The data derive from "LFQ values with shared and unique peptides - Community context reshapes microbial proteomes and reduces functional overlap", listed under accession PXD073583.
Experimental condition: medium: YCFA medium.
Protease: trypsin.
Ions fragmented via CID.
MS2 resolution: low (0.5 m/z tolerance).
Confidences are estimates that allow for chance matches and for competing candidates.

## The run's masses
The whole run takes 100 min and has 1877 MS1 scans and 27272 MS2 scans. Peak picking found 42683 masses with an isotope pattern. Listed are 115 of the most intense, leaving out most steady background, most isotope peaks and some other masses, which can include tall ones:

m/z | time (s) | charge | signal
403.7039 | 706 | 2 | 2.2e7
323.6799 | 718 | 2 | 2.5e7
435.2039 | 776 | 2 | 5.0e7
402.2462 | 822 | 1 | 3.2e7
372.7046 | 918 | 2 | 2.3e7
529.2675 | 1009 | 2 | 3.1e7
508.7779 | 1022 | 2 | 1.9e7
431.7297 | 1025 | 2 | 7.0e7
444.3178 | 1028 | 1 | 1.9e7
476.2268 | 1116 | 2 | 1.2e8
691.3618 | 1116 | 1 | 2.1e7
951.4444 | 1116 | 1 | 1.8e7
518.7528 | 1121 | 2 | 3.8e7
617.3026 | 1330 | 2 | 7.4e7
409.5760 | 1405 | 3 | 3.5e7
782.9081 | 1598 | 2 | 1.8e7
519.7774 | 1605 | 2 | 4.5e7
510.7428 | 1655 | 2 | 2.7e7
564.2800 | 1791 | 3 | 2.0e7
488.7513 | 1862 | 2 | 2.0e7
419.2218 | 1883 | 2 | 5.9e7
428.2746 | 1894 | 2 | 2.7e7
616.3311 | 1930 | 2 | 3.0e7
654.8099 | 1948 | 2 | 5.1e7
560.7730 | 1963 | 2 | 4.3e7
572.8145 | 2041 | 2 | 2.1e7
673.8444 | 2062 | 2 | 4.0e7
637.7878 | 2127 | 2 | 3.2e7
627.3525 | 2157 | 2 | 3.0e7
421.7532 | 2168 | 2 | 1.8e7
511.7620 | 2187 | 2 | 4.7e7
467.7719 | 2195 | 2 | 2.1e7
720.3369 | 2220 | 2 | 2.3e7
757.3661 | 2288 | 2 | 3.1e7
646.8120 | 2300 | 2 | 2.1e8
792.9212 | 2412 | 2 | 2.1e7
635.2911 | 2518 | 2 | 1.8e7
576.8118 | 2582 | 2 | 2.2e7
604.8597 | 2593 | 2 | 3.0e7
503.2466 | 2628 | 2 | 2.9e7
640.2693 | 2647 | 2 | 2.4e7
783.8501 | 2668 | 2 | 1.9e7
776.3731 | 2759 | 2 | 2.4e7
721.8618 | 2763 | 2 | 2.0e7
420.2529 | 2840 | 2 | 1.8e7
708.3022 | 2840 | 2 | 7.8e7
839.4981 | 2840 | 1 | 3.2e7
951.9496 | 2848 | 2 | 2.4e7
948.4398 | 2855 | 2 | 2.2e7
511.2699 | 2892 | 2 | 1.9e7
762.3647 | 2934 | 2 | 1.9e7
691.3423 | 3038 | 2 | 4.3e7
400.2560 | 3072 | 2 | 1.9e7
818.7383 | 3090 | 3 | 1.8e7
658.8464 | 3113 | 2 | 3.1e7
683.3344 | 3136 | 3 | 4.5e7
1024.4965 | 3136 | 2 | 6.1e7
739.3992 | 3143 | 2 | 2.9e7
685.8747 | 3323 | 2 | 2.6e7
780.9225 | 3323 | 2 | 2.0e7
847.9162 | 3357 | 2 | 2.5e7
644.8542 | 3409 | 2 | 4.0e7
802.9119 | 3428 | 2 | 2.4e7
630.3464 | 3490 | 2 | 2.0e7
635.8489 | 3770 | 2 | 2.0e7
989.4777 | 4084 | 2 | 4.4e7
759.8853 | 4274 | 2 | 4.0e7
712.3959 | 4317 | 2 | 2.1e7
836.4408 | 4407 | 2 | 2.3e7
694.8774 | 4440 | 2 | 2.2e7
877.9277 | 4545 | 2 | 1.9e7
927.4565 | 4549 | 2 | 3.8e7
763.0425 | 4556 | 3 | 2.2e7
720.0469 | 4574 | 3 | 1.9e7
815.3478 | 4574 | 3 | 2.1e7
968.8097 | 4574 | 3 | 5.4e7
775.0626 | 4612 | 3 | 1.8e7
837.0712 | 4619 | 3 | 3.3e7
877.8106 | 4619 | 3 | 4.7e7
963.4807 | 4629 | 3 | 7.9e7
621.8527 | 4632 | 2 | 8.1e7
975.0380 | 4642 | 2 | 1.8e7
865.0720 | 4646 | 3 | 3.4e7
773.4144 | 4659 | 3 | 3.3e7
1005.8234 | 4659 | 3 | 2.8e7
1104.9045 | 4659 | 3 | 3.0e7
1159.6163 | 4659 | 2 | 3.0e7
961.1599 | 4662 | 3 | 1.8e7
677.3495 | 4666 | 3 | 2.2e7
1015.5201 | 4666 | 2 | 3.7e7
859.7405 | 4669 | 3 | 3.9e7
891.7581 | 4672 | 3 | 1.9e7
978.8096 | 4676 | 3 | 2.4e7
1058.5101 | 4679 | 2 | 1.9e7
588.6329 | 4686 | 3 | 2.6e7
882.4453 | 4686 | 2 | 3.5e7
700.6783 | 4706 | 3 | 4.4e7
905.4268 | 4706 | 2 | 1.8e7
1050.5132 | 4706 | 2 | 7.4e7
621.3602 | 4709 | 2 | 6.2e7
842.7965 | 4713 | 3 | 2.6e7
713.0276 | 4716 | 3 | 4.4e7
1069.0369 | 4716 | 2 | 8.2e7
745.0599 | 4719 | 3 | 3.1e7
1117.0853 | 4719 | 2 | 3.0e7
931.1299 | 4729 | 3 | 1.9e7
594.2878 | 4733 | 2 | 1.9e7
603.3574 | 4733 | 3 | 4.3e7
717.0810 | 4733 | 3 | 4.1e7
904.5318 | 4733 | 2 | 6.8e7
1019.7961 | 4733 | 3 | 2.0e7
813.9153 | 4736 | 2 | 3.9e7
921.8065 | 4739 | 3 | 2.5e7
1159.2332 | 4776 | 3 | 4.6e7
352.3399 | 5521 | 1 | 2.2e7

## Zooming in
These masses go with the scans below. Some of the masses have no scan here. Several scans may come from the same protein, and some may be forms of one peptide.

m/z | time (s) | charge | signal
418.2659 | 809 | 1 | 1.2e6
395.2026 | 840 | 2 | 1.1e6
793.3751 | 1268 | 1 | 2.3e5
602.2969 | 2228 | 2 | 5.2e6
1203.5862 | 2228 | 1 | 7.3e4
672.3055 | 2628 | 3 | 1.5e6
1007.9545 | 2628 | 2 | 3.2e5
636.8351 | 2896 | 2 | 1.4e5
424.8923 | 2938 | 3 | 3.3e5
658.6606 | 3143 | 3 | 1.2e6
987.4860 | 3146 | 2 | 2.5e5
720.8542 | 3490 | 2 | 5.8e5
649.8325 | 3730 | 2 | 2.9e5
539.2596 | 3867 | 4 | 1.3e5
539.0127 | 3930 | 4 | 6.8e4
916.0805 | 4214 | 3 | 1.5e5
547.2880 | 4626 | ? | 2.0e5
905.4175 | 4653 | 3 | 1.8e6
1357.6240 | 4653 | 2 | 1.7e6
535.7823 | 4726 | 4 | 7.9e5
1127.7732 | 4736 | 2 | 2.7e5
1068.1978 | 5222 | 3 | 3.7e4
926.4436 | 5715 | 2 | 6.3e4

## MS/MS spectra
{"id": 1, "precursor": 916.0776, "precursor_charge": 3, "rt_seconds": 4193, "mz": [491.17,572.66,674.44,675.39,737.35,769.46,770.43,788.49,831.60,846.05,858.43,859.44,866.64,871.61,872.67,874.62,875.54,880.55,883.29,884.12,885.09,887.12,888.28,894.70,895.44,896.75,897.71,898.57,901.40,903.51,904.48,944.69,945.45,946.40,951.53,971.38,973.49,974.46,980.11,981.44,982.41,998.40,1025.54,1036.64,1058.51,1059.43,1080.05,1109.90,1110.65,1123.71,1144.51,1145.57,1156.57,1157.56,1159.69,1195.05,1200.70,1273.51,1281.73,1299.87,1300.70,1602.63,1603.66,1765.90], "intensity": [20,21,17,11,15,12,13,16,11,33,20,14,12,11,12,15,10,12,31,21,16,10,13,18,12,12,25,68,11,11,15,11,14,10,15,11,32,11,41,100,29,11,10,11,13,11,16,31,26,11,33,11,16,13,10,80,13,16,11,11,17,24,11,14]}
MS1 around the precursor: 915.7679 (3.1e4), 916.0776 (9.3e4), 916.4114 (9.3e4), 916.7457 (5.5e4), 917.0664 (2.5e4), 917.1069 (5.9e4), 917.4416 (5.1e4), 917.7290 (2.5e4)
Annotation: 737.35 [y7]; 981.44 [y9]; 491.17 [y9(2+)]; 1144.51 [y10]; 1273.51 [y11]; 898.57 [y15(2+)]; 980.11 [y16(2+)]; 1036.64 [y17(2+)]; 1109.90 [y18(2+)]; 1159.69 [y19(2+)]; 788.49 [b8]; 951.53 [b9]; 1602.63 [b14]; 1765.90 [b15]; 883.29 [b15(2+)]; 1300.70 [b23(2+)]; 770.43 [b8-H2O]; 874.62 [b15-H2O(2+)]; 982.41 [y9 isotope]; 1145.57 [y10 isotope]; 1603.66 [b14 isotope]
Best hit: GQAATVFLYTEEYEYPM[Oxidation]SLM[Oxidation]GADK
Probability correct: 90%

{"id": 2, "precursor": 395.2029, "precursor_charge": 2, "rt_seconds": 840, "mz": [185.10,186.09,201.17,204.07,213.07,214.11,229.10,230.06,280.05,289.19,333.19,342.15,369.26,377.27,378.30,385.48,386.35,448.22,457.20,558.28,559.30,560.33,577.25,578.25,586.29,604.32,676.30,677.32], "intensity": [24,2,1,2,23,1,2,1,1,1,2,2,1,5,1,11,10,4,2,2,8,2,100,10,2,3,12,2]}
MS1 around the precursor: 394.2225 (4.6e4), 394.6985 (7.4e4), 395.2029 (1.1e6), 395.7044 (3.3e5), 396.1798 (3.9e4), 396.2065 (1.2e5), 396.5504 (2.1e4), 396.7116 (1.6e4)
Annotation: 204.07 [y2]; 333.19 [y3]; 448.22 [y4]; 577.25 [y5]; 676.30 [y6]; 213.07 [b2]; 457.20 [b4]; 586.29 [b5]; 559.30 [y5-H2O]; 185.10 [a2]; 558.28 [a5]; 560.33 [y5-H2O isotope]; 578.25 [y5 isotope]; 677.32 [y6 isotope]
Best hit: IVEDEGK
Probability correct: 99%

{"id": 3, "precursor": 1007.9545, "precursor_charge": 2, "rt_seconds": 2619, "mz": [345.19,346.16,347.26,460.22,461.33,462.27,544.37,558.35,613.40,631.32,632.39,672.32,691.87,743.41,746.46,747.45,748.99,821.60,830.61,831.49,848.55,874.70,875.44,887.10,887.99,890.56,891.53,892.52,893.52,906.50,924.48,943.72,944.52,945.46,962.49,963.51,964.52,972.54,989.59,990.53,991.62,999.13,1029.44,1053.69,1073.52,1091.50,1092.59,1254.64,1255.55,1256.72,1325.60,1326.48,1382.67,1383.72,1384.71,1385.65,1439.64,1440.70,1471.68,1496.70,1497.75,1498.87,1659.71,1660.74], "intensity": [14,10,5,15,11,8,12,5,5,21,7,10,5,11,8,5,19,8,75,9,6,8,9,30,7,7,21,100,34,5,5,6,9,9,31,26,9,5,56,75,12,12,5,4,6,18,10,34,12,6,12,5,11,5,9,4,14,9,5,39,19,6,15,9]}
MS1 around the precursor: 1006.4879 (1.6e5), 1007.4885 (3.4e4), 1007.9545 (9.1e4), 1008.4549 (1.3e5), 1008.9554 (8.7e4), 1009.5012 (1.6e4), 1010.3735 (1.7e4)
Annotation: 544.37 [y4]; 631.32 [y5]; 746.46 [y6]; 875.44 [y7]; 962.49 [y8]; 1091.50 [y9]; 1254.64 [y10]; 1325.60 [y11]; 1382.67 [y12]; 691.87 [y12(2+)]; 1439.64 [y13]; 1496.70 [y14]; 748.99 [y14(2+)]; 1659.71 [y15]; 830.61 [y15(2+)]; 887.10 [y16(2+)]; 943.72 [y17(2+)]; 924.48 [b9]; 1053.69 [b10]; 1384.71 [b13]; 1471.68 [b14]; 613.40 [y5-H2O]; 944.52 [y8-H2O]; 1073.52 [y9-H2O]; 558.35 [b5-H2O]; 672.32 [b7-H2O]; 743.41 [b8-H2O]; 906.50 [b9-H2O]; 999.13 [p-H2O(2+)]; 632.39 [y5 isotope]; 747.45 [y6 isotope]; 1092.59 [y9 isotope]; 1255.55 [y10 isotope]; 1326.48 [y11 isotope]; 1383.72 [y12 isotope]; 1385.65 [b13 isotope]; 1440.70 [y13 isotope]; 1497.75 [y14 isotope]; 1660.74 [y15 isotope]
Best hit: ELIYGGGAYESEDSPYHK
Probability correct: 99%

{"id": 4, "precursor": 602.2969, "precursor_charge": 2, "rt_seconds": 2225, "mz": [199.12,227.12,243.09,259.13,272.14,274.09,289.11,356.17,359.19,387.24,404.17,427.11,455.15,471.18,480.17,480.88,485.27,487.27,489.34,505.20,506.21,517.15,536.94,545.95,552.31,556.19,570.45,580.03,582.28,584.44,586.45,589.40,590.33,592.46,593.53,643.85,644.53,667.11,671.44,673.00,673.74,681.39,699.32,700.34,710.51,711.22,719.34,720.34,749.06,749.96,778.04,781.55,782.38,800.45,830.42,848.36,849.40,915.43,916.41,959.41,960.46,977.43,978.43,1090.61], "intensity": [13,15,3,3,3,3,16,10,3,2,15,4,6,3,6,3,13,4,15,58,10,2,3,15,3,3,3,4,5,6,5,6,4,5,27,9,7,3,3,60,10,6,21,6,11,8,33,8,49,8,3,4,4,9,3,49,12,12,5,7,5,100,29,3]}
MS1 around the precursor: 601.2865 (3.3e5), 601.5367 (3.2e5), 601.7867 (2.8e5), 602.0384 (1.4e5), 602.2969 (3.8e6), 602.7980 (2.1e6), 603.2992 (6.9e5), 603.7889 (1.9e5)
Annotation: 289.11 [y2]; 404.17 [y3]; 505.20 [y4]; 719.34 [y6]; 848.36 [y7]; 977.43 [y8]; 489.34 [y8(2+)]; 1090.61 [y9]; 545.95 [y9(2+)]; 227.12 [b2]; 356.17 [b3]; 485.27 [b4]; 699.32 [b6]; 800.45 [b7]; 915.43 [b8]; 272.14 [y2-NH3]; 387.24 [y3-NH3]; 487.27 [y4-H2O]; 830.42 [y7-H2O]; 959.41 [y8-H2O]; 582.28 [b5-H2O]; 681.39 [b6-H2O]; 782.38 [b7-H2O]; 199.12 [a2]; 593.53 [p-H2O(2+)]; 506.21 [y4 isotope]; 700.34 [b6 isotope]; 720.34 [y6 isotope]; 849.40 [y7 isotope]; 916.41 [b8 isotope]; 978.43 [y8 isotope]
Best hit: LLEEDVTDNR
Probability correct: 99%

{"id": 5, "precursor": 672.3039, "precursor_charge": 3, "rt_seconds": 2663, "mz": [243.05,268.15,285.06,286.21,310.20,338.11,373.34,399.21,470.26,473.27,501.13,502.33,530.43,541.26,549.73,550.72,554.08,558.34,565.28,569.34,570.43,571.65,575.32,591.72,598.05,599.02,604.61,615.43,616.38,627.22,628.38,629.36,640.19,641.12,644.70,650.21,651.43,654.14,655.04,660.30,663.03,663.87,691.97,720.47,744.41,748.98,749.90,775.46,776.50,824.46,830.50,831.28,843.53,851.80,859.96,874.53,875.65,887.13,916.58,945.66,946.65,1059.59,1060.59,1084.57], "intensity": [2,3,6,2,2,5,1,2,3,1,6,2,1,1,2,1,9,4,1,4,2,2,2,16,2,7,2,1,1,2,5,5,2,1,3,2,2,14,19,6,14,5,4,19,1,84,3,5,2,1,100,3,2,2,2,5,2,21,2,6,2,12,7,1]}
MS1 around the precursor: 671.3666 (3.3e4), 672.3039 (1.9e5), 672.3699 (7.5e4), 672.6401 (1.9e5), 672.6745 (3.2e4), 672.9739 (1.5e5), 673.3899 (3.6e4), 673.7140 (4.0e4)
Same neutral mass as scan 3, at another charge. Recurring here: scan 3's y12(2+), y14(2+), y15(2+) and y16(2+).
Annotation: 663.03 [y11(2+)]; 691.97 [y12(2+)]; 720.47 [y13(2+)]; 748.98 [y14(2+)]; 830.50 [y15(2+)]; 554.08 [y15(3+)]; 887.13 [y16(2+)]; 591.72 [y16(3+)]; 654.14 [y11-H2O(2+)]; 338.11 [b3-H2O]; 558.34 [b5-H2O]
Best hit: ELIYGGGAYESEDSPYHK
Probability correct: 90%

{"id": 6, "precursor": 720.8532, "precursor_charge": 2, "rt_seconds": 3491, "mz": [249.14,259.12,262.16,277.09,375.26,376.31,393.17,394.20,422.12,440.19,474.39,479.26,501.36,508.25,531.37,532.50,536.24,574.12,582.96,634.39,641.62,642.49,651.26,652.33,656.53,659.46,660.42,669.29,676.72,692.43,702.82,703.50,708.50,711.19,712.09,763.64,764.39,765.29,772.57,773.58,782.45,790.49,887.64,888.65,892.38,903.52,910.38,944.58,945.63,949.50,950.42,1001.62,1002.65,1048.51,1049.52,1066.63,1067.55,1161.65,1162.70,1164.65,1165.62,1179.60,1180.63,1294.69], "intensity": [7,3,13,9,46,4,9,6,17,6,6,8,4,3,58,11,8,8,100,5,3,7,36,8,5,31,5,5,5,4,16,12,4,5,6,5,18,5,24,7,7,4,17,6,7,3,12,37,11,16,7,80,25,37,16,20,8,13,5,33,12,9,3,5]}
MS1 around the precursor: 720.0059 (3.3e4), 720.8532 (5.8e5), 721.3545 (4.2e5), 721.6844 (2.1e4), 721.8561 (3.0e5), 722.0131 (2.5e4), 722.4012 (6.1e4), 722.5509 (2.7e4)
Annotation: 262.16 [y2]; 375.26 [y3]; 474.39 [y4]; 531.37 [y5]; 659.46 [y6]; 772.57 [y7]; 887.64 [y8]; 944.58 [y9]; 1001.62 [y10]; 501.36 [y10(2+)]; 1164.65 [y11]; 582.96 [y11(2+)]; 656.53 [y12(2+)]; 277.09 [b2]; 440.19 [b3]; 669.29 [b6]; 782.45 [b7]; 910.38 [b8]; 1066.63 [b10]; 1179.60 [b11]; 642.49 [y6-NH3]; 259.12 [b2-H2O]; 422.12 [b3-H2O]; 479.26 [b4-H2O]; 536.24 [b5-H2O]; 651.26 [b6-H2O]; 764.39 [b7-H2O]; 892.38 [b8-H2O]; 949.50 [b9-H2O]; 1048.51 [b10-H2O]; 1161.65 [b11-H2O]; 249.14 [a2]; 712.09 [p-H2O(2+)]; 376.31 [y3 isotope]; 532.50 [y5 isotope]; 660.42 [y6 isotope]; 765.29 [b7-H2O isotope]; 773.58 [y7 isotope]; 888.65 [y8 isotope]; 945.63 [y9 isotope]; 1002.65 [y10 isotope]; 1067.55 [b10 isotope]; 1165.62 [y11 isotope]; 1180.63 [b11 isotope]
Best hit: EFYGGDLQGVIDK
Probability correct: 99%

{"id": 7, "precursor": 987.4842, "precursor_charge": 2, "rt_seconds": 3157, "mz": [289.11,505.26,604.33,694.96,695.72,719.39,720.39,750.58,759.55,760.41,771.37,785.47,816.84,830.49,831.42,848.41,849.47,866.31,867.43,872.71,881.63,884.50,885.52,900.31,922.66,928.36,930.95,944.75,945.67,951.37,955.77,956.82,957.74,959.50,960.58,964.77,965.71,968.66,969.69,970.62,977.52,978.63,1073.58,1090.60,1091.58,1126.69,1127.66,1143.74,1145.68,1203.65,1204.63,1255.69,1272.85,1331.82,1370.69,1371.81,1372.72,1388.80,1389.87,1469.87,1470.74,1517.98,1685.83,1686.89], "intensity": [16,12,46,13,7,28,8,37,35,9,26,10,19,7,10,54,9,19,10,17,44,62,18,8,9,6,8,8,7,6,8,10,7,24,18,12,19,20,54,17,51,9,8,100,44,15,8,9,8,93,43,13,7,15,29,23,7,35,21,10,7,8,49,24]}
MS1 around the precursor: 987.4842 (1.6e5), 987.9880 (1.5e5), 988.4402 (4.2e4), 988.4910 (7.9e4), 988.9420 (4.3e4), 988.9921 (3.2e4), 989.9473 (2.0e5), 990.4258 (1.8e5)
Compared with scan 4, the neutral mass is about 770.37 Da heavier. Recurring here: scan 4's y2, y4, y6, y7, y8 and y9. Moved by the same mass, divided by the ion's charge: that scan's b3 to 1126.69 (b10 here), b4 to 1255.69 (b11 here), b6 to 1469.87 (b13 here), b8 to 1685.83 (b15 here), y9(2+) to 930.95 (y16(2+) here).
Annotation: 289.11 [y2]; 505.26 [y4]; 604.33 [y5]; 719.39 [y6]; 848.41 [y7]; 977.52 [y8]; 1090.60 [y9]; 1203.65 [y10]; 1331.82 [y11]; 1388.80 [y12]; 694.96 [y12(2+)]; 1517.98 [y13]; 759.55 [y13(2+)]; 816.84 [y14(2+)]; 881.63 [y15(2+)]; 930.95 [y16(2+)]; 771.37 [b7]; 884.50 [b8]; 1126.69 [b10]; 1255.69 [b11]; 1370.69 [b12]; 1469.87 [b13]; 1685.83 [b15]; 830.49 [y7-H2O]; 831.42 [y7-NH3]; 959.50 [y8-H2O]; 1073.58 [y9-NH3]; 750.58 [y13-H2O(2+)]; 720.39 [y6 isotope]; 849.47 [y7 isotope]; 885.52 [b8 isotope]; 960.58 [y8-H2O isotope]; 1091.58 [y9 isotope]; 1127.66 [b10 isotope]; 1204.63 [y10 isotope]; 1371.81 [b12 isotope]; 1389.87 [y12 isotope]; 1470.74 [b13 isotope]; 1686.89 [b15 isotope]
Best hit: IVEDEGKLLEEDVTDNR
Probability correct: 99%

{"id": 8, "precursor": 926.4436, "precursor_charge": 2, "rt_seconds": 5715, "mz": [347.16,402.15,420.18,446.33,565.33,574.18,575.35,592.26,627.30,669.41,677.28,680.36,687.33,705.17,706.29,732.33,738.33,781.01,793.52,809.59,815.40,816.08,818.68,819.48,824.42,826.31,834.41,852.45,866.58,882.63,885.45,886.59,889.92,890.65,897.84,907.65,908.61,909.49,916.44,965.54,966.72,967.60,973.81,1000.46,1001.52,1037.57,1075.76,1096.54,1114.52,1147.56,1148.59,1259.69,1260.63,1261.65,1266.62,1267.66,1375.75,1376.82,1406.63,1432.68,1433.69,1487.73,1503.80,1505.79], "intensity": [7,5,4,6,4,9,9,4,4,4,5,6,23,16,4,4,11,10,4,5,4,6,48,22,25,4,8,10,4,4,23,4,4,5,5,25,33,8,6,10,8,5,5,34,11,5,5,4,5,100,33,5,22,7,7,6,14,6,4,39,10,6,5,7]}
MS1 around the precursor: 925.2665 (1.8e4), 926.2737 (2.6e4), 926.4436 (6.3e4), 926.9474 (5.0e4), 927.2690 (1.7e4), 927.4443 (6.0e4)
Annotation: 347.16 [y3]; 446.33 [y4]; 575.35 [y5]; 738.33 [y6]; 885.45 [y7]; 1000.46 [y8]; 1147.56 [y9]; 1260.63 [y10]; 1375.75 [y11]; 1432.68 [y12]; 1503.80 [y13]; 781.01 [y14(2+)]; 420.18 [b5]; 592.26 [b7]; 705.17 [b8]; 852.45 [b9]; 1114.52 [b11]; 1406.63 [b13]; 402.15 [b5-H2O]; 574.18 [b7-H2O]; 687.33 [b8-H2O]; 834.41 [b9-H2O]; 1096.54 [b11-H2O]; 1487.73 [b14-H2O]; 677.28 [a8]; 824.42 [y15(2+) or a9]; 706.29 [b8 isotope]; 886.59 [y7 isotope]; 1001.52 [y8 isotope]; 1148.59 [y9 isotope]; 1261.65 [y10 isotope]; 1376.82 [y11 isotope]; 1433.69 [y12 isotope]
Best hit: GFSGAGDIFDFYEVTVK
Probability correct: 99%

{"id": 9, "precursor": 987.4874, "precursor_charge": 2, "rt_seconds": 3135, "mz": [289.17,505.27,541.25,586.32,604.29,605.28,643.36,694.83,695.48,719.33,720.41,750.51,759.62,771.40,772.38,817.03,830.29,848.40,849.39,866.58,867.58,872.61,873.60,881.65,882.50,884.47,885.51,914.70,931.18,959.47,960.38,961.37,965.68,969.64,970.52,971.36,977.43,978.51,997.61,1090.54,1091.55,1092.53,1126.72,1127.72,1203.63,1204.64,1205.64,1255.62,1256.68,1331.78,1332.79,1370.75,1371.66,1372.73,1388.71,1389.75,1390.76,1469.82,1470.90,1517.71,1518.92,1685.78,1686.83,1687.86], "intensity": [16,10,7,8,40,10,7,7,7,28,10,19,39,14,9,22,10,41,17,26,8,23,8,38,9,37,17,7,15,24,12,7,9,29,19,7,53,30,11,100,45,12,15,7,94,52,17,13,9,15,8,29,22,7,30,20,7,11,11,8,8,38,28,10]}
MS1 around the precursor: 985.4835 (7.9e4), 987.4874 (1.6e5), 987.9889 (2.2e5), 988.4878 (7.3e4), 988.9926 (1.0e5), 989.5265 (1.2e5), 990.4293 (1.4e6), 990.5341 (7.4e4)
The same precursor as scan 7 and at about the same time. Recurring here: scan 7's y11, y12, y12(2+), y13, y13(2+), y14(2+), y15(2+) and y16(2+).
Annotation: 289.17 [y2]; 505.27 [y4]; 604.29 [y5]; 719.33 [y6]; 848.40 [y7]; 977.43 [y8]; 1090.54 [y9]; 1203.63 [y10]; 1331.78 [y11]; 1388.71 [y12]; 694.83 [y12(2+)]; 1517.71 [y13]; 759.62 [y13(2+)]; 817.03 [y14(2+)]; 881.65 [y15(2+)]; 931.18 [y16(2+)]; 586.32 [b5]; 643.36 [b6]; 771.40 [b7]; 884.47 [b8]; 997.61 [b9]; 1126.72 [b10]; 1255.62 [b11]; 1469.82 [b13]; 1685.78 [b15]; 830.29 [y7-H2O]; 959.47 [y8-H2O]; 750.51 [y13-H2O(2+)]; 872.61 [y15-H2O(2+)]; 1370.75 [b12 or y12-H2O]; 605.28 [y5 isotope]; 720.41 [y6 isotope]; 772.38 [b7 isotope]; 849.39 [y7 isotope]; 885.51 [b8 isotope]; 1091.55 [y9 isotope]; 1127.72 [b10 isotope]; 1204.64 [y10 isotope]; 1256.68 [b11 isotope]; 1332.79 [y11 isotope]; 1389.75 [y12 isotope]; 1470.90 [b13 isotope]; 1686.83 [b15 isotope]
Best hit: IVEDEGKLLEEDVTDNR
Probability correct: 99%

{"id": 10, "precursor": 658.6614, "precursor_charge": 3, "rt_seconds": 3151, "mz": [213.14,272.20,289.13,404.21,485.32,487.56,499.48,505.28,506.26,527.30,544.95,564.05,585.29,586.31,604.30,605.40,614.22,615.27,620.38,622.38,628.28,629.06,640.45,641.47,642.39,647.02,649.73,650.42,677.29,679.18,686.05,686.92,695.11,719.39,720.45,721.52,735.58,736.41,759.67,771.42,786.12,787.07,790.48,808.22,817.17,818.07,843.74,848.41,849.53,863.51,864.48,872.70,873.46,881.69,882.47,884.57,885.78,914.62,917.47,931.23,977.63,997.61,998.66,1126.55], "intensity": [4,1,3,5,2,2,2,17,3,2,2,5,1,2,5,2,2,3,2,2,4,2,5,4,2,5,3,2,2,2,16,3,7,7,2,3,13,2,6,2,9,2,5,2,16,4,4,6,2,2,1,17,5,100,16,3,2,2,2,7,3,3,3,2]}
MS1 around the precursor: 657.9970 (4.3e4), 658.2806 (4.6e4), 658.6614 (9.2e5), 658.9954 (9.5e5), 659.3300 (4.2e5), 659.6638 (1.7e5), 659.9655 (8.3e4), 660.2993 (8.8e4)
Same neutral mass as scan 9, in a different charge state and at about the same time. Shared peaks include scan 9's y2, y4, y5, y6, y7, y12(2+), y14(2+) and y15(2+).
Annotation: 289.13 [y2]; 404.21 [y3]; 505.28 [y4]; 604.30 [y5]; 719.39 [y6]; 848.41 [y7]; 695.11 [y12(2+)]; 817.17 [y14(2+)]; 881.69 [y15(2+)]; 213.14 [b2]; 771.42 [b7]; 884.57 [b8]; 997.61 [b9]; 564.05 [b10(2+)]; 628.28 [b11(2+)]; 735.58 [b13(2+)]; 786.12 [b14(2+)]; 872.70 [y15-H2O(2+)]; 686.05 [b12(2+) or y12-H2O(2+)]; 506.26 [y4 isotope]; 605.40 [y5 isotope]; 720.45 [y6 isotope]; 849.53 [y7 isotope]; 998.66 [b9 isotope]
Best hit: IVEDEGKLLEEDVTDNR
Probability correct: 99%

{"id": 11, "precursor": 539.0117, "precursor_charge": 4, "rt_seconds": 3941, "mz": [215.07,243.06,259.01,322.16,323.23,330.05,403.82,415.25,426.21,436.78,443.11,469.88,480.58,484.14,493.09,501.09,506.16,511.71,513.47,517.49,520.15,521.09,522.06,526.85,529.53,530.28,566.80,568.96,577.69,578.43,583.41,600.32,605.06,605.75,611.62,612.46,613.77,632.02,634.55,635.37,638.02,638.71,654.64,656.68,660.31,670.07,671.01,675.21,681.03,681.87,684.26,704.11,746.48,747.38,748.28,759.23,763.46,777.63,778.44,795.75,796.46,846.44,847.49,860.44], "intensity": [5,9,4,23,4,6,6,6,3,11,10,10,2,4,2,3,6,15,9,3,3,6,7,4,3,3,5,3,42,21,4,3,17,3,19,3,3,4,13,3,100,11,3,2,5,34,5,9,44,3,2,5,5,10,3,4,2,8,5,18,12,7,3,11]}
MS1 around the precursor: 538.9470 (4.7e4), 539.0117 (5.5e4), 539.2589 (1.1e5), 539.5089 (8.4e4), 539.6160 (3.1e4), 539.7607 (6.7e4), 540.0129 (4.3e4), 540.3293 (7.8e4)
Annotation: 322.16 [y2]; 600.32 [y4]; 747.38 [y5]; 846.44 [y6]; 577.69 [y9(2+)]; 763.46 [y12(2+)]; 638.02 [y16(3+)]; 681.03 [y17(3+)]; 243.06 [b2]; 513.47 [b5]; 443.11 [b8(2+)]; 605.06 [b11(2+)]; 436.78 [b12(3+)]; 469.88 [b13(3+)]; 777.63 [b14(2+)]; 611.62 [b16(3+)]; 748.28 [y5 isotope]; 847.49 [y6 isotope]
Best hit: IEVNGDKEDAHVVFYDFR
Probability correct: 99%

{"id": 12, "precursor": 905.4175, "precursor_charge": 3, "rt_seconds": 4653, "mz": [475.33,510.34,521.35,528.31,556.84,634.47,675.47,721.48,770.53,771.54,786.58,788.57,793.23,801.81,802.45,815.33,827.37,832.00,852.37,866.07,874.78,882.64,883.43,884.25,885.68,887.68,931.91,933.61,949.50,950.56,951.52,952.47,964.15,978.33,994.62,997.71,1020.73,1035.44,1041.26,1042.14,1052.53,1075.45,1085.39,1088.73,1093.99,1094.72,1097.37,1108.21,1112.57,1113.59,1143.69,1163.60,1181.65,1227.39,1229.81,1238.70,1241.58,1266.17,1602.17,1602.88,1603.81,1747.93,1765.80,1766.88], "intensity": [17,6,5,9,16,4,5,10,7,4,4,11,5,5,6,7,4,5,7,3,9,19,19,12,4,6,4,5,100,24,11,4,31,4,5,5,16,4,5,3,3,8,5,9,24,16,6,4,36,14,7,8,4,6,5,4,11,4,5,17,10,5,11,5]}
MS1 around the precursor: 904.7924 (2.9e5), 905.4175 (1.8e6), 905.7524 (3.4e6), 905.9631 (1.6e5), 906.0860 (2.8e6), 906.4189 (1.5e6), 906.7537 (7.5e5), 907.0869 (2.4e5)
Against scan 1, this peptide measures about 31.98 Da lighter. The peaks in common include scan 1's b8, b14 and b15. Shifted by that mass, divided by the ion's charge: that scan's y9 to 949.50, y9(2+) to 475.33, y10 to 1112.57, y11 to 1241.58, y15(2+) to 882.64.
Annotation: 521.35 [y5]; 634.47 [y6]; 721.48 [y7]; 852.37 [y8]; 949.50 [y9]; 475.33 [y9(2+)]; 1112.57 [y10]; 556.84 [y10(2+)]; 1241.58 [y11]; 832.00 [y14(2+)]; 882.64 [y15(2+)]; 964.15 [y16(2+)]; 1020.73 [y17(2+)]; 1093.99 [y18(2+)]; 1143.69 [y19(2+)]; 1229.81 [y21(2+)]; 528.31 [b6]; 675.47 [b7]; 788.57 [b8]; 1052.53 [b10]; 1181.65 [b11]; 1602.88 [b14]; 1765.80 [b15]; 931.91 [b16(2+)]; 997.71 [b17(2+)]; 510.34 [b6-H2O]; 770.53 [b8-H2O]; 933.61 [b9-H2O]; 1747.93 [b15-H2O]; 1088.73 [b19-H2O(2+)]; 950.56 [y9 isotope]; 1113.59 [y10 isotope]; 1603.81 [b14 isotope]; 1766.88 [b15 isotope]
Best hit: GQAATVFLYTEEYEYPMSLMGADK
Probability correct: 99%

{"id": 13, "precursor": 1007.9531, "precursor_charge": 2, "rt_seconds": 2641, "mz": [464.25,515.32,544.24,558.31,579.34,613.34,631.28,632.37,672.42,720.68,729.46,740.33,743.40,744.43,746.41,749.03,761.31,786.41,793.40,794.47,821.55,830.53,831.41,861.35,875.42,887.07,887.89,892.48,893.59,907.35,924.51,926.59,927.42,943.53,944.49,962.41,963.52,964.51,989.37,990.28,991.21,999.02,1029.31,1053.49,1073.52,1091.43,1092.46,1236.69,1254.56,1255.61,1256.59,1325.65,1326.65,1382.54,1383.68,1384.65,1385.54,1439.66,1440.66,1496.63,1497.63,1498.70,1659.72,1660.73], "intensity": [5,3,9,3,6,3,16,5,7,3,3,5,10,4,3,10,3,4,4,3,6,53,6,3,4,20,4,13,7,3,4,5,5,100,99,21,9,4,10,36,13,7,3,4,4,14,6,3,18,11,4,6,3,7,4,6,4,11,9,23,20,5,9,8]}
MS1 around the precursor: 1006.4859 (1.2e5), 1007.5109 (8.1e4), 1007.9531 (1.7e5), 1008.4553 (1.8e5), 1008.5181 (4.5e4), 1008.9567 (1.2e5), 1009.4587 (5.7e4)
Same neutral mass as scan 5, in a different charge state and at about the same time. Shared peaks include scan 5's y14(2+), y15(2+) and y16(2+).
Annotation: 544.24 [y4]; 631.28 [y5]; 746.41 [y6]; 875.42 [y7]; 962.41 [y8]; 1091.43 [y9]; 1254.56 [y10]; 1325.65 [y11]; 1382.54 [y12]; 1439.66 [y13]; 1496.63 [y14]; 749.03 [y14(2+)]; 1659.72 [y15]; 830.53 [y15(2+)]; 887.07 [y16(2+)]; 943.53 [y17(2+)]; 761.31 [b8]; 924.51 [b9]; 1053.49 [b10]; 1384.65 [b13]; 613.34 [y5-H2O]; 1073.52 [y9-H2O]; 558.31 [b5-H2O]; 672.42 [b7-H2O]; 743.40 [b8-H2O]; 999.02 [p-H2O(2+)]; 632.37 [y5 isotope]; 744.43 [b8-H2O isotope]; 963.52 [y8 isotope]; 1092.46 [y9 isotope]; 1255.61 [y10 isotope]; 1326.65 [y11 isotope]; 1383.68 [y12 isotope]; 1385.54 [b13 isotope]; 1440.66 [y13 isotope]; 1497.63 [y14 isotope]; 1660.73 [y15 isotope]
Best hit: ELIYGGGAYESEDSPYHK
Probability correct: 99%

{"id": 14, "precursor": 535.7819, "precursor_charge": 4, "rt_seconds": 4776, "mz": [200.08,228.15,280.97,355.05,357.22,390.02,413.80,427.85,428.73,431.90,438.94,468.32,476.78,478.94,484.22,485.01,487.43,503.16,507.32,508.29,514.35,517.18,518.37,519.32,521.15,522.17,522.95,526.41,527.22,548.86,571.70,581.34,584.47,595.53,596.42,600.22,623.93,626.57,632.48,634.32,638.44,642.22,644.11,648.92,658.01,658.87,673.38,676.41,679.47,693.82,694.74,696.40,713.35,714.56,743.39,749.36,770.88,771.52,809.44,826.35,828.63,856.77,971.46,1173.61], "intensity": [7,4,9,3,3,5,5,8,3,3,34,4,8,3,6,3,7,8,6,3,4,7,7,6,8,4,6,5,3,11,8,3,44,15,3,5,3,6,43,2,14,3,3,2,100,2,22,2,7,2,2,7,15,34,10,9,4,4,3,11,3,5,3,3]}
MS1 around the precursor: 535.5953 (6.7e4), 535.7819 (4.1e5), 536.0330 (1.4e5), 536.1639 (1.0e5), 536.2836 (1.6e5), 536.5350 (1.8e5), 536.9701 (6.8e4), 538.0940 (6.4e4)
Annotation: 427.85 [y7(2+)]; 548.86 [y9(2+)]; 584.47 [y10(2+)]; 658.01 [y11(2+)]; 438.94 [y11(3+)]; 714.56 [y12(2+)]; 476.78 [y12(3+)]; 770.88 [y13(2+)]; 828.63 [y14(2+)]; 595.53 [y16(3+)]; 638.44 [y17(3+)]; 228.15 [b2]; 600.22 [b6]; 713.35 [b7]; 826.35 [b8]; 487.43 [b9(2+)]; 522.95 [b10(2+)]; 1173.61 [b11]; 632.48 [y17-H2O(3+)]; 809.44 [b8-NH3]; 200.08 [a2]
Best hit: NLEAGDLLFAELVDEAHKR
Probability correct: 99%

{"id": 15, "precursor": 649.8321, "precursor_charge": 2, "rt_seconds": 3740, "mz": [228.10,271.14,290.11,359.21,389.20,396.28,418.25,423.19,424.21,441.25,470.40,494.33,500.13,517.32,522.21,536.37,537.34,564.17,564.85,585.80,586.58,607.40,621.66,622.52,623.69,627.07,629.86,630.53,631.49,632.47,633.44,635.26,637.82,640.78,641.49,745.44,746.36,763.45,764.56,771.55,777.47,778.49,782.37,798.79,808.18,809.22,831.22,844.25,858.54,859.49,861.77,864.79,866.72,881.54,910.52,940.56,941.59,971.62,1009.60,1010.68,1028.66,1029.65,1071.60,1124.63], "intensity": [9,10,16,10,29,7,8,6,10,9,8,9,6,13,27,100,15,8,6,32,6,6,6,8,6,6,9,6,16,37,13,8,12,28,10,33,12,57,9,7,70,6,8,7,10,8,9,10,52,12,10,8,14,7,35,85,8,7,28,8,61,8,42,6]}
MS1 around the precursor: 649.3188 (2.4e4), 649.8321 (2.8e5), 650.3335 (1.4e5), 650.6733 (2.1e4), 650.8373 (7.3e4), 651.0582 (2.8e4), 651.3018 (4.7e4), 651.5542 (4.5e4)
Annotation: 290.11 [y2]; 389.20 [y3]; 536.37 [y4]; 777.47 [y6]; 940.56 [y7]; 1071.60 [y8]; 585.80 [y9(2+)]; 228.10 [b3]; 359.21 [b4]; 522.21 [b5]; 763.45 [b7]; 910.52 [b8]; 1009.60 [b9]; 1124.63 [b10]; 631.49 [y5-H2O]; 745.44 [b7-H2O]; 494.33 [a5]; 640.78 [p-H2O(2+)]; 537.34 [y4 isotope]; 746.36 [b7-H2O isotope]; 764.56 [b7 isotope]; 778.49 [y6 isotope]; 941.59 [y7 isotope]; 1010.68 [b9 isotope]
Best hit: GAVMYQIFVDR
Probability correct: 99%

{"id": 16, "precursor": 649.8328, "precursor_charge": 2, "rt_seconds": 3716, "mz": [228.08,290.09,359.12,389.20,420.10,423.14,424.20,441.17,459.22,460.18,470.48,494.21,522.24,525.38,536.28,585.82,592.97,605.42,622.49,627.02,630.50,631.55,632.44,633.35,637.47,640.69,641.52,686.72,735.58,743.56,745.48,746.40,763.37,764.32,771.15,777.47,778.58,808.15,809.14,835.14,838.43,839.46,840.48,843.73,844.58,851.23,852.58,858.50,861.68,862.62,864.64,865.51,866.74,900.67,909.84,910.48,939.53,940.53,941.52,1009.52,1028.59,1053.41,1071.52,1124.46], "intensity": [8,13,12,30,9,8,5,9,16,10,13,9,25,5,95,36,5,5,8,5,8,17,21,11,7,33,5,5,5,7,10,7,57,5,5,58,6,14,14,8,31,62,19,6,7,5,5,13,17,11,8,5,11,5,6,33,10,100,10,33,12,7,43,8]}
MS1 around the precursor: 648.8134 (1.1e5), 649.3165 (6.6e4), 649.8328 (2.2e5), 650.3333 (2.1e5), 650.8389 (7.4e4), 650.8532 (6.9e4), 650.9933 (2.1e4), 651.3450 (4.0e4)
The same precursor as scan 15 and at about the same time. Recurring here: scan 15's b10, y2, y3, y4, y6, y7, y8 and y9(2+).
Annotation: 290.09 [y2]; 389.20 [y3]; 536.28 [y4]; 777.47 [y6]; 940.53 [y7]; 1071.52 [y8]; 585.82 [y9(2+)]; 228.08 [b3]; 359.12 [b4]; 522.24 [b5]; 763.37 [b7]; 910.48 [b8]; 1009.52 [b9]; 1124.46 [b10]; 494.21 [a5]; 632.44 [y5-NH3 or b6-H2O]; 640.69 [p-H2O(2+)]; 764.32 [b7 isotope]; 778.58 [y6 isotope]; 941.52 [y7 isotope]
Best hit: GAVMYQIFVDR
Probability correct: 99%

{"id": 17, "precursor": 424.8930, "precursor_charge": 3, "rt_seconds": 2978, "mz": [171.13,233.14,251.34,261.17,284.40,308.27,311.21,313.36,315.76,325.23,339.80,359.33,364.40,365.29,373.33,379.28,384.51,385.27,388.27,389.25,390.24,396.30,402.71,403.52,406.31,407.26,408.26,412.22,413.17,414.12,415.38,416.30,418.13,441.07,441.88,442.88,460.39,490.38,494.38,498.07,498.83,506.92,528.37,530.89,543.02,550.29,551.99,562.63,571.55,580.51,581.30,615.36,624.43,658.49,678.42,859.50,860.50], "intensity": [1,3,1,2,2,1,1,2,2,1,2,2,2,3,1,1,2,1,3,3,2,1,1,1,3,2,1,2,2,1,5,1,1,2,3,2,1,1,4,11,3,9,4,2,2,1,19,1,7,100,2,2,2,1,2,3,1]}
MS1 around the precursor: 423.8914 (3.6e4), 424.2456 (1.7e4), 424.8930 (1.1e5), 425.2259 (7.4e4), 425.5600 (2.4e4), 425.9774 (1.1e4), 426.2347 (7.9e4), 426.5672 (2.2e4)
Annotation: 365.29 [y3]; 528.37 [y4]; 615.36 [y5]; 859.50 [y7]; 551.99 [y9(2+)]; 580.51 [y10(2+)]; 543.02 [y9-H2O(2+)]; 860.50 [y7 isotope]
Best hit: LGDKPFSYAFK
Probability correct: 99%

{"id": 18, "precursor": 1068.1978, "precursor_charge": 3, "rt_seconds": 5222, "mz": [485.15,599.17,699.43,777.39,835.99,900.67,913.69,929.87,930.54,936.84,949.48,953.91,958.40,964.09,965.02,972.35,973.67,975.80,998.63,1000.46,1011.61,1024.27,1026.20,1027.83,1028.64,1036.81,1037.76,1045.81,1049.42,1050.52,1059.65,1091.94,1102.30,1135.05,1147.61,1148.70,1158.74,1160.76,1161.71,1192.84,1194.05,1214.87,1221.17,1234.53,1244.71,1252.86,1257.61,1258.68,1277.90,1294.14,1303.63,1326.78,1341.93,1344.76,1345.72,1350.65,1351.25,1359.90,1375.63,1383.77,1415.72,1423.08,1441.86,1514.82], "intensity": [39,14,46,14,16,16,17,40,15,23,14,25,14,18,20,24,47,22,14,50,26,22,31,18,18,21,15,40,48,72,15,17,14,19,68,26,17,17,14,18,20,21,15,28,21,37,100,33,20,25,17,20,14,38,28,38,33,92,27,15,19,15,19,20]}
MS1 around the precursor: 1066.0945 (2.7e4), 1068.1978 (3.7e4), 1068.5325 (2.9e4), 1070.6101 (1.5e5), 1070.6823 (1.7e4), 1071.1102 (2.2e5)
Annotation: 485.15 [y3]; 699.43 [y5]; 1000.46 [y8]; 1147.61 [y9]; 1375.63 [y11]; 929.87 [y15(2+)]; 973.67 [y16(2+)]; 1160.76 [y19(2+)]; 1011.61 [b9]; 1158.74 [b10]; 1257.61 [b11]; 1344.76 [b12]; 972.35 [b17(2+)]; 1028.64 [b18(2+)]; 1102.30 [b19(2+)]; 1252.86 [b22(2+)]; 1359.90 [b24(2+)]; 1514.82 [b26(2+)]; 1194.05 [b21-H2O(2+)]; 1294.14 [b23-H2O(2+)]; 1350.65 [b24-H2O(2+)]; 1148.70 [y9 isotope]; 1258.68 [b11 isotope]; 1345.72 [b12 isotope]
Best hit: LLFHDISGQFVSPEEQDIFSDVTIYFR
Probability correct: 99%

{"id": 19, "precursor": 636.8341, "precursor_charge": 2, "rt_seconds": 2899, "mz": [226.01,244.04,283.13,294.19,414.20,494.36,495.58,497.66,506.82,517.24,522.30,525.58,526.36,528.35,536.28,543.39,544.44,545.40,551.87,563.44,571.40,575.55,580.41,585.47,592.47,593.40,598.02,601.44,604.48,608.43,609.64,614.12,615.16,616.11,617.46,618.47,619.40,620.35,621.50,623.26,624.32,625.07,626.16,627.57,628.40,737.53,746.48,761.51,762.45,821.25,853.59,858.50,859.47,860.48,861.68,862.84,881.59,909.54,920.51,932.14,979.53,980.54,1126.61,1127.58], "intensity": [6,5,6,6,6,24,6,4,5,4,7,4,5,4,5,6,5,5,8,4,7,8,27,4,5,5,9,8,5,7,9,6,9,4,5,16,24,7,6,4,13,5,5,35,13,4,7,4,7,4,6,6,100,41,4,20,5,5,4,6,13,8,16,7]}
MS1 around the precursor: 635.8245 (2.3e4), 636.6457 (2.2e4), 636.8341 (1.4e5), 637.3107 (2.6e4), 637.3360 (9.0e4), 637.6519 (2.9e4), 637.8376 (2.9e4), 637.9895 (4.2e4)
Same neutral mass as scan 17, at another charge. The peaks in common include scan 17's y4, y5, y7, y9(2+) and y10(2+).
Annotation: 294.19 [y2]; 528.35 [y4]; 615.16 [y5]; 762.45 [y6]; 859.47 [y7]; 551.87 [y9(2+)]; 580.41 [y10(2+)]; 414.20 [b4]; 979.53 [b9]; 1126.61 [b10]; 494.36 [y8(2+) or b5-NH3]; 627.57 [p-H2O(2+)]; 616.11 [y5 isotope]; 860.48 [y7 isotope]; 980.54 [b9 isotope]; 1127.58 [b10 isotope]
Best hit: LGDKPFSYAFK
Probability correct: 99%

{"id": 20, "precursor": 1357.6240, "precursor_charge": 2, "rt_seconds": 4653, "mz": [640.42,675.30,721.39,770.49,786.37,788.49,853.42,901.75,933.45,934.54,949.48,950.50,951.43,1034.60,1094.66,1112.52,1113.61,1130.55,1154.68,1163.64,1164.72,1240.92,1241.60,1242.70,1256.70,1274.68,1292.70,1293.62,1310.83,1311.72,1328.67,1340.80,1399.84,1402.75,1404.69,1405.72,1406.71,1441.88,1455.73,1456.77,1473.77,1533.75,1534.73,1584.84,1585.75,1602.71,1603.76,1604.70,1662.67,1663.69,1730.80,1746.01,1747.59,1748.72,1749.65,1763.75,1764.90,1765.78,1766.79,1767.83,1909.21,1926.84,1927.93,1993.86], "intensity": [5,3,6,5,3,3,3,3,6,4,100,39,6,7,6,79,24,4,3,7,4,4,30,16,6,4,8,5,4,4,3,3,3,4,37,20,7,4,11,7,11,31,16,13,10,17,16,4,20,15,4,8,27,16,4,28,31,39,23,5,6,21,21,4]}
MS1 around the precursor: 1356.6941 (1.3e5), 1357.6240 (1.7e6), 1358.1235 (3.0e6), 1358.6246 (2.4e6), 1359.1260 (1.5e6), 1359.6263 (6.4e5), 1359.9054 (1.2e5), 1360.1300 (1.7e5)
The same neutral mass as scan 12, at another charge and at about the same time. Shared peaks include that scan's b7, b8, b14, b15, y7, y9, y10 and y11.
Annotation: 721.39 [y7]; 949.48 [y9]; 1112.52 [y10]; 1241.60 [y11]; 1404.69 [y12]; 1533.75 [y13]; 1662.67 [y14]; 1763.75 [y15]; 1926.84 [y16]; 675.30 [b7]; 788.49 [b8]; 1473.77 [b13]; 1602.71 [b14]; 1765.78 [b15]; 1993.86 [b17]; 770.49 [b8-H2O]; 933.45 [b9-H2O]; 1034.60 [b10-H2O]; 1163.64 [b11-H2O]; 1292.70 [b12-H2O]; 1455.73 [b13-H2O]; 1584.84 [b14-H2O]; 950.50 [y9 isotope]; 1113.61 [y10 isotope]; 1242.70 [y11 isotope]; 1405.72 [y12 isotope]; 1534.73 [y13 isotope]; 1603.76 [b14 isotope]; 1663.69 [y14 isotope]; 1764.90 [y15 isotope]; 1766.79 [b15 isotope]; 1927.93 [y16 isotope]
Best hit: GQAATVFLYTEEYEYPMSLMGADK
Probability correct: 90%

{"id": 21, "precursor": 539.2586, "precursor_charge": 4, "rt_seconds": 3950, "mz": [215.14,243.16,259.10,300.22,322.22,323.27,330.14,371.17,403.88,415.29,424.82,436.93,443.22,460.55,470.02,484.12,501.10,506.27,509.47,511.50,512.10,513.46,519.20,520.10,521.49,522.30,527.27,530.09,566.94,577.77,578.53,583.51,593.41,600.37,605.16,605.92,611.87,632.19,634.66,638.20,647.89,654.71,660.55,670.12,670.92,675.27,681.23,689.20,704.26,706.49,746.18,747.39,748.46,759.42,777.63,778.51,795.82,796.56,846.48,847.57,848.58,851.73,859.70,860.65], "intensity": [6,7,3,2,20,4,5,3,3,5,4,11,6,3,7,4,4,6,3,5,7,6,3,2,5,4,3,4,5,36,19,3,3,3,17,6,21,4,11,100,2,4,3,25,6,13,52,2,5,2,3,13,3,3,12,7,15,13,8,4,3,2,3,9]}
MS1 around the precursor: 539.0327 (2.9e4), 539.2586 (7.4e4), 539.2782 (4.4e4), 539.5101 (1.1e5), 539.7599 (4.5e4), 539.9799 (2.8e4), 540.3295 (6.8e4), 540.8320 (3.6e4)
Compared with scan 11, the neutral mass is about 0.99 Da heavier. The peaks in common include that scan's b16(3+), y2, y4, y5, y6, y9(2+), y16(3+) and y17(3+).
Annotation: 322.22 [y2]; 600.37 [y4]; 747.39 [y5]; 846.48 [y6]; 577.77 [y9(2+)]; 634.66 [y10(2+)]; 638.20 [y16(3+)]; 681.23 [y17(3+)]; 243.16 [b2]; 436.93 [b12(3+)]; 611.87 [b16(3+)]; 215.14 [a2]; 605.16 [b11(2+) or y15(3+)]; 748.46 [y5 isotope]; 847.57 [y6 isotope]
Best hit: IEVN[Deamidated]GDKEDAHVVFYDFR
Probability correct: 80%

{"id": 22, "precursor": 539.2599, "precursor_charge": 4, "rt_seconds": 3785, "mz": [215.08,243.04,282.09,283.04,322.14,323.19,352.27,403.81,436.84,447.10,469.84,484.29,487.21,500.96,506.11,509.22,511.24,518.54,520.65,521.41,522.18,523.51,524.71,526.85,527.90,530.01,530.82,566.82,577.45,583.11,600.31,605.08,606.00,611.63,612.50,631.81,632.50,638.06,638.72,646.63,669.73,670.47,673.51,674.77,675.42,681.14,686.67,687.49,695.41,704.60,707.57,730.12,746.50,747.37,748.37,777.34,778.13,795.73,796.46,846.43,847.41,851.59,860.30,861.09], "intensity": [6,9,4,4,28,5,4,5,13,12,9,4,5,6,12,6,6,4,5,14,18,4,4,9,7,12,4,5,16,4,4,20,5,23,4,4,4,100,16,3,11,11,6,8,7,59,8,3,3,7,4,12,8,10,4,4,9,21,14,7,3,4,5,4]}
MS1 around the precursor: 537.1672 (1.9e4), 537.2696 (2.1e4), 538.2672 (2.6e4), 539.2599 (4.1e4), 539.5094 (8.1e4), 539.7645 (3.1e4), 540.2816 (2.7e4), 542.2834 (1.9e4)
Relative to scan 11, this peptide measures about 0.99 Da heavier. The peaks in common include that scan's b2, y2, y4, y5, y6, y9(2+), y16(3+) and y17(3+).
Annotation: 322.14 [y2]; 600.31 [y4]; 747.37 [y5]; 846.43 [y6]; 577.45 [y9(2+)]; 638.06 [y16(3+)]; 681.14 [y17(3+)]; 243.04 [b2]; 778.13 [b14(2+)]; 215.08 [a2]; 605.08 [b11(2+) or y15(3+)]; 748.37 [y5 isotope]; 847.41 [y6 isotope]
Best hit: IEVN[Deamidated]GDKEDAHVVFYDFR
Probability correct: 80%

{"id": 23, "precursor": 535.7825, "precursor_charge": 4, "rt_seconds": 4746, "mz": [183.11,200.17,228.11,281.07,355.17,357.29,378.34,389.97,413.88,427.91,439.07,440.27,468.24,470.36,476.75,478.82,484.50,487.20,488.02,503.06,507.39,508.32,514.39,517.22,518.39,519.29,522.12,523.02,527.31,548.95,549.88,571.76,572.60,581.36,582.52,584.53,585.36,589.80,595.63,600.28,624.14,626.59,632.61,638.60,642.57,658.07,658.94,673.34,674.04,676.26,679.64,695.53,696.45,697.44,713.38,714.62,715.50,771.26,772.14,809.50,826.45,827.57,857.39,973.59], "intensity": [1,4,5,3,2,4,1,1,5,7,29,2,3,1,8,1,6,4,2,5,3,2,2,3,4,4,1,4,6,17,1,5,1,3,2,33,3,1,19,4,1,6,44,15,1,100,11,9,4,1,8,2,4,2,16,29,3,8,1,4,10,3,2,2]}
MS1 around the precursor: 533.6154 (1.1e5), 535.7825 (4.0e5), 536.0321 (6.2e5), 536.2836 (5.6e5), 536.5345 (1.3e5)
Same precursor as scan 14. Recurring here: scan 14's y9(2+), y10(2+), y11(2+), y11(3+), y12(2+), y13(2+), y16(3+) and y17(3+).
Annotation: 427.91 [y7(2+)]; 548.95 [y9(2+)]; 584.53 [y10(2+)]; 658.07 [y11(2+)]; 439.07 [y11(3+)]; 714.62 [y12(2+)]; 771.26 [y13(2+)]; 595.63 [y16(3+)]; 638.60 [y17(3+)]; 228.11 [b2]; 600.28 [b6]; 713.38 [b7]; 826.45 [b8]; 487.20 [b9(2+)]; 523.02 [b10(2+)]; 632.61 [y17-H2O(3+)]; 468.24 [b5-NH3]; 809.50 [b8-NH3]; 200.17 [a2]; 827.57 [b8 isotope]
Best hit: NLEAGDLLFAELVDEAHKR
Probability correct: 99%

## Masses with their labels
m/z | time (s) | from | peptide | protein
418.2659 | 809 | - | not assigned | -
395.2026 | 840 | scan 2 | IVEDEGK | Alpha-glucosidase (A0A1M5ZZ77)
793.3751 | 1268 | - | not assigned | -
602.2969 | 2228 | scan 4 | LLEEDVTDNR | Alpha-glucosidase (A0A1M5ZZ77)
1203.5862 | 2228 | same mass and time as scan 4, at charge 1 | LLEEDVTDNR | Alpha-glucosidase (A0A1M5ZZ77)
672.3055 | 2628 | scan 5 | ELIYGGGAYESEDSPYHK | Alpha-glucosidase (A0A1M5ZZ77)
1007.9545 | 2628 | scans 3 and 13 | ELIYGGGAYESEDSPYHK | Alpha-glucosidase (A0A1M5ZZ77)
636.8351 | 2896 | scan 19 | LGDKPFSYAFK | Alpha-glucosidase (A0A1M5ZZ77)
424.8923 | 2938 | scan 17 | LGDKPFSYAFK | Alpha-glucosidase (A0A1M5ZZ77)
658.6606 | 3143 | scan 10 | IVEDEGKLLEEDVTDNR | Alpha-glucosidase (A0A1M5ZZ77)
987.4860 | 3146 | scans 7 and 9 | IVEDEGKLLEEDVTDNR | Alpha-glucosidase (A0A1M5ZZ77)
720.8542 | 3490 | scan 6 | EFYGGDLQGVIDK | Alpha-glucosidase (A0A1M5ZZ77)
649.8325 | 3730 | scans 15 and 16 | GAVMYQIFVDR | Alpha-glucosidase (A0A1M5ZZ77)
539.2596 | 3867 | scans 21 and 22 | IEVN[Deamidated]GDKEDAHVVFYDFR (uncertain) | Alpha-glucosidase (A0A1M5ZZ77), if the peptide is right
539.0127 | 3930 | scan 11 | IEVNGDKEDAHVVFYDFR | Alpha-glucosidase (A0A1M5ZZ77)
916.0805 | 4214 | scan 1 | GQAATVFLYTEEYEYPM[Oxidation]SLM[Oxidation]GADK | Alpha-glucosidase (A0A1M5ZZ77)
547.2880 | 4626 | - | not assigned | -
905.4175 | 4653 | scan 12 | GQAATVFLYTEEYEYPMSLMGADK | Alpha-glucosidase (A0A1M5ZZ77)
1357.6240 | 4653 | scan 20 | GQAATVFLYTEEYEYPMSLMGADK | Alpha-glucosidase (A0A1M5ZZ77)
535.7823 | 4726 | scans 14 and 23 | NLEAGDLLFAELVDEAHKR | Alpha-glucosidase (A0A1M5ZZ77)
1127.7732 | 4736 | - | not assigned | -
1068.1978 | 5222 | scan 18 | LLFHDISGQFVSPEEQDIFSDVTIYFR | Alpha-glucosidase (A0A1M5ZZ77)
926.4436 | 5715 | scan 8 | GFSGAGDIFDFYEVTVK | Alpha-glucosidase (A0A1M5ZZ77)

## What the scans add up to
- Scans 1, 2, 3, 4, 5, 6, 7, 8, 9, 10, 11, 12, 13, 14, 15, 16, 17, 18, 19, 20 and 23: 12 peptides of Alpha-glucosidase (SAMN02745229_02844, A0A1M5ZZ77, Butyrivibrio fibrisolvens). These scans cover residues 6-32, 36-59, 64-109, 138-148, 188-200, 241-257, 271-289 and 312-329 of its 695 residues. Scans 21 and 22 may belong here too.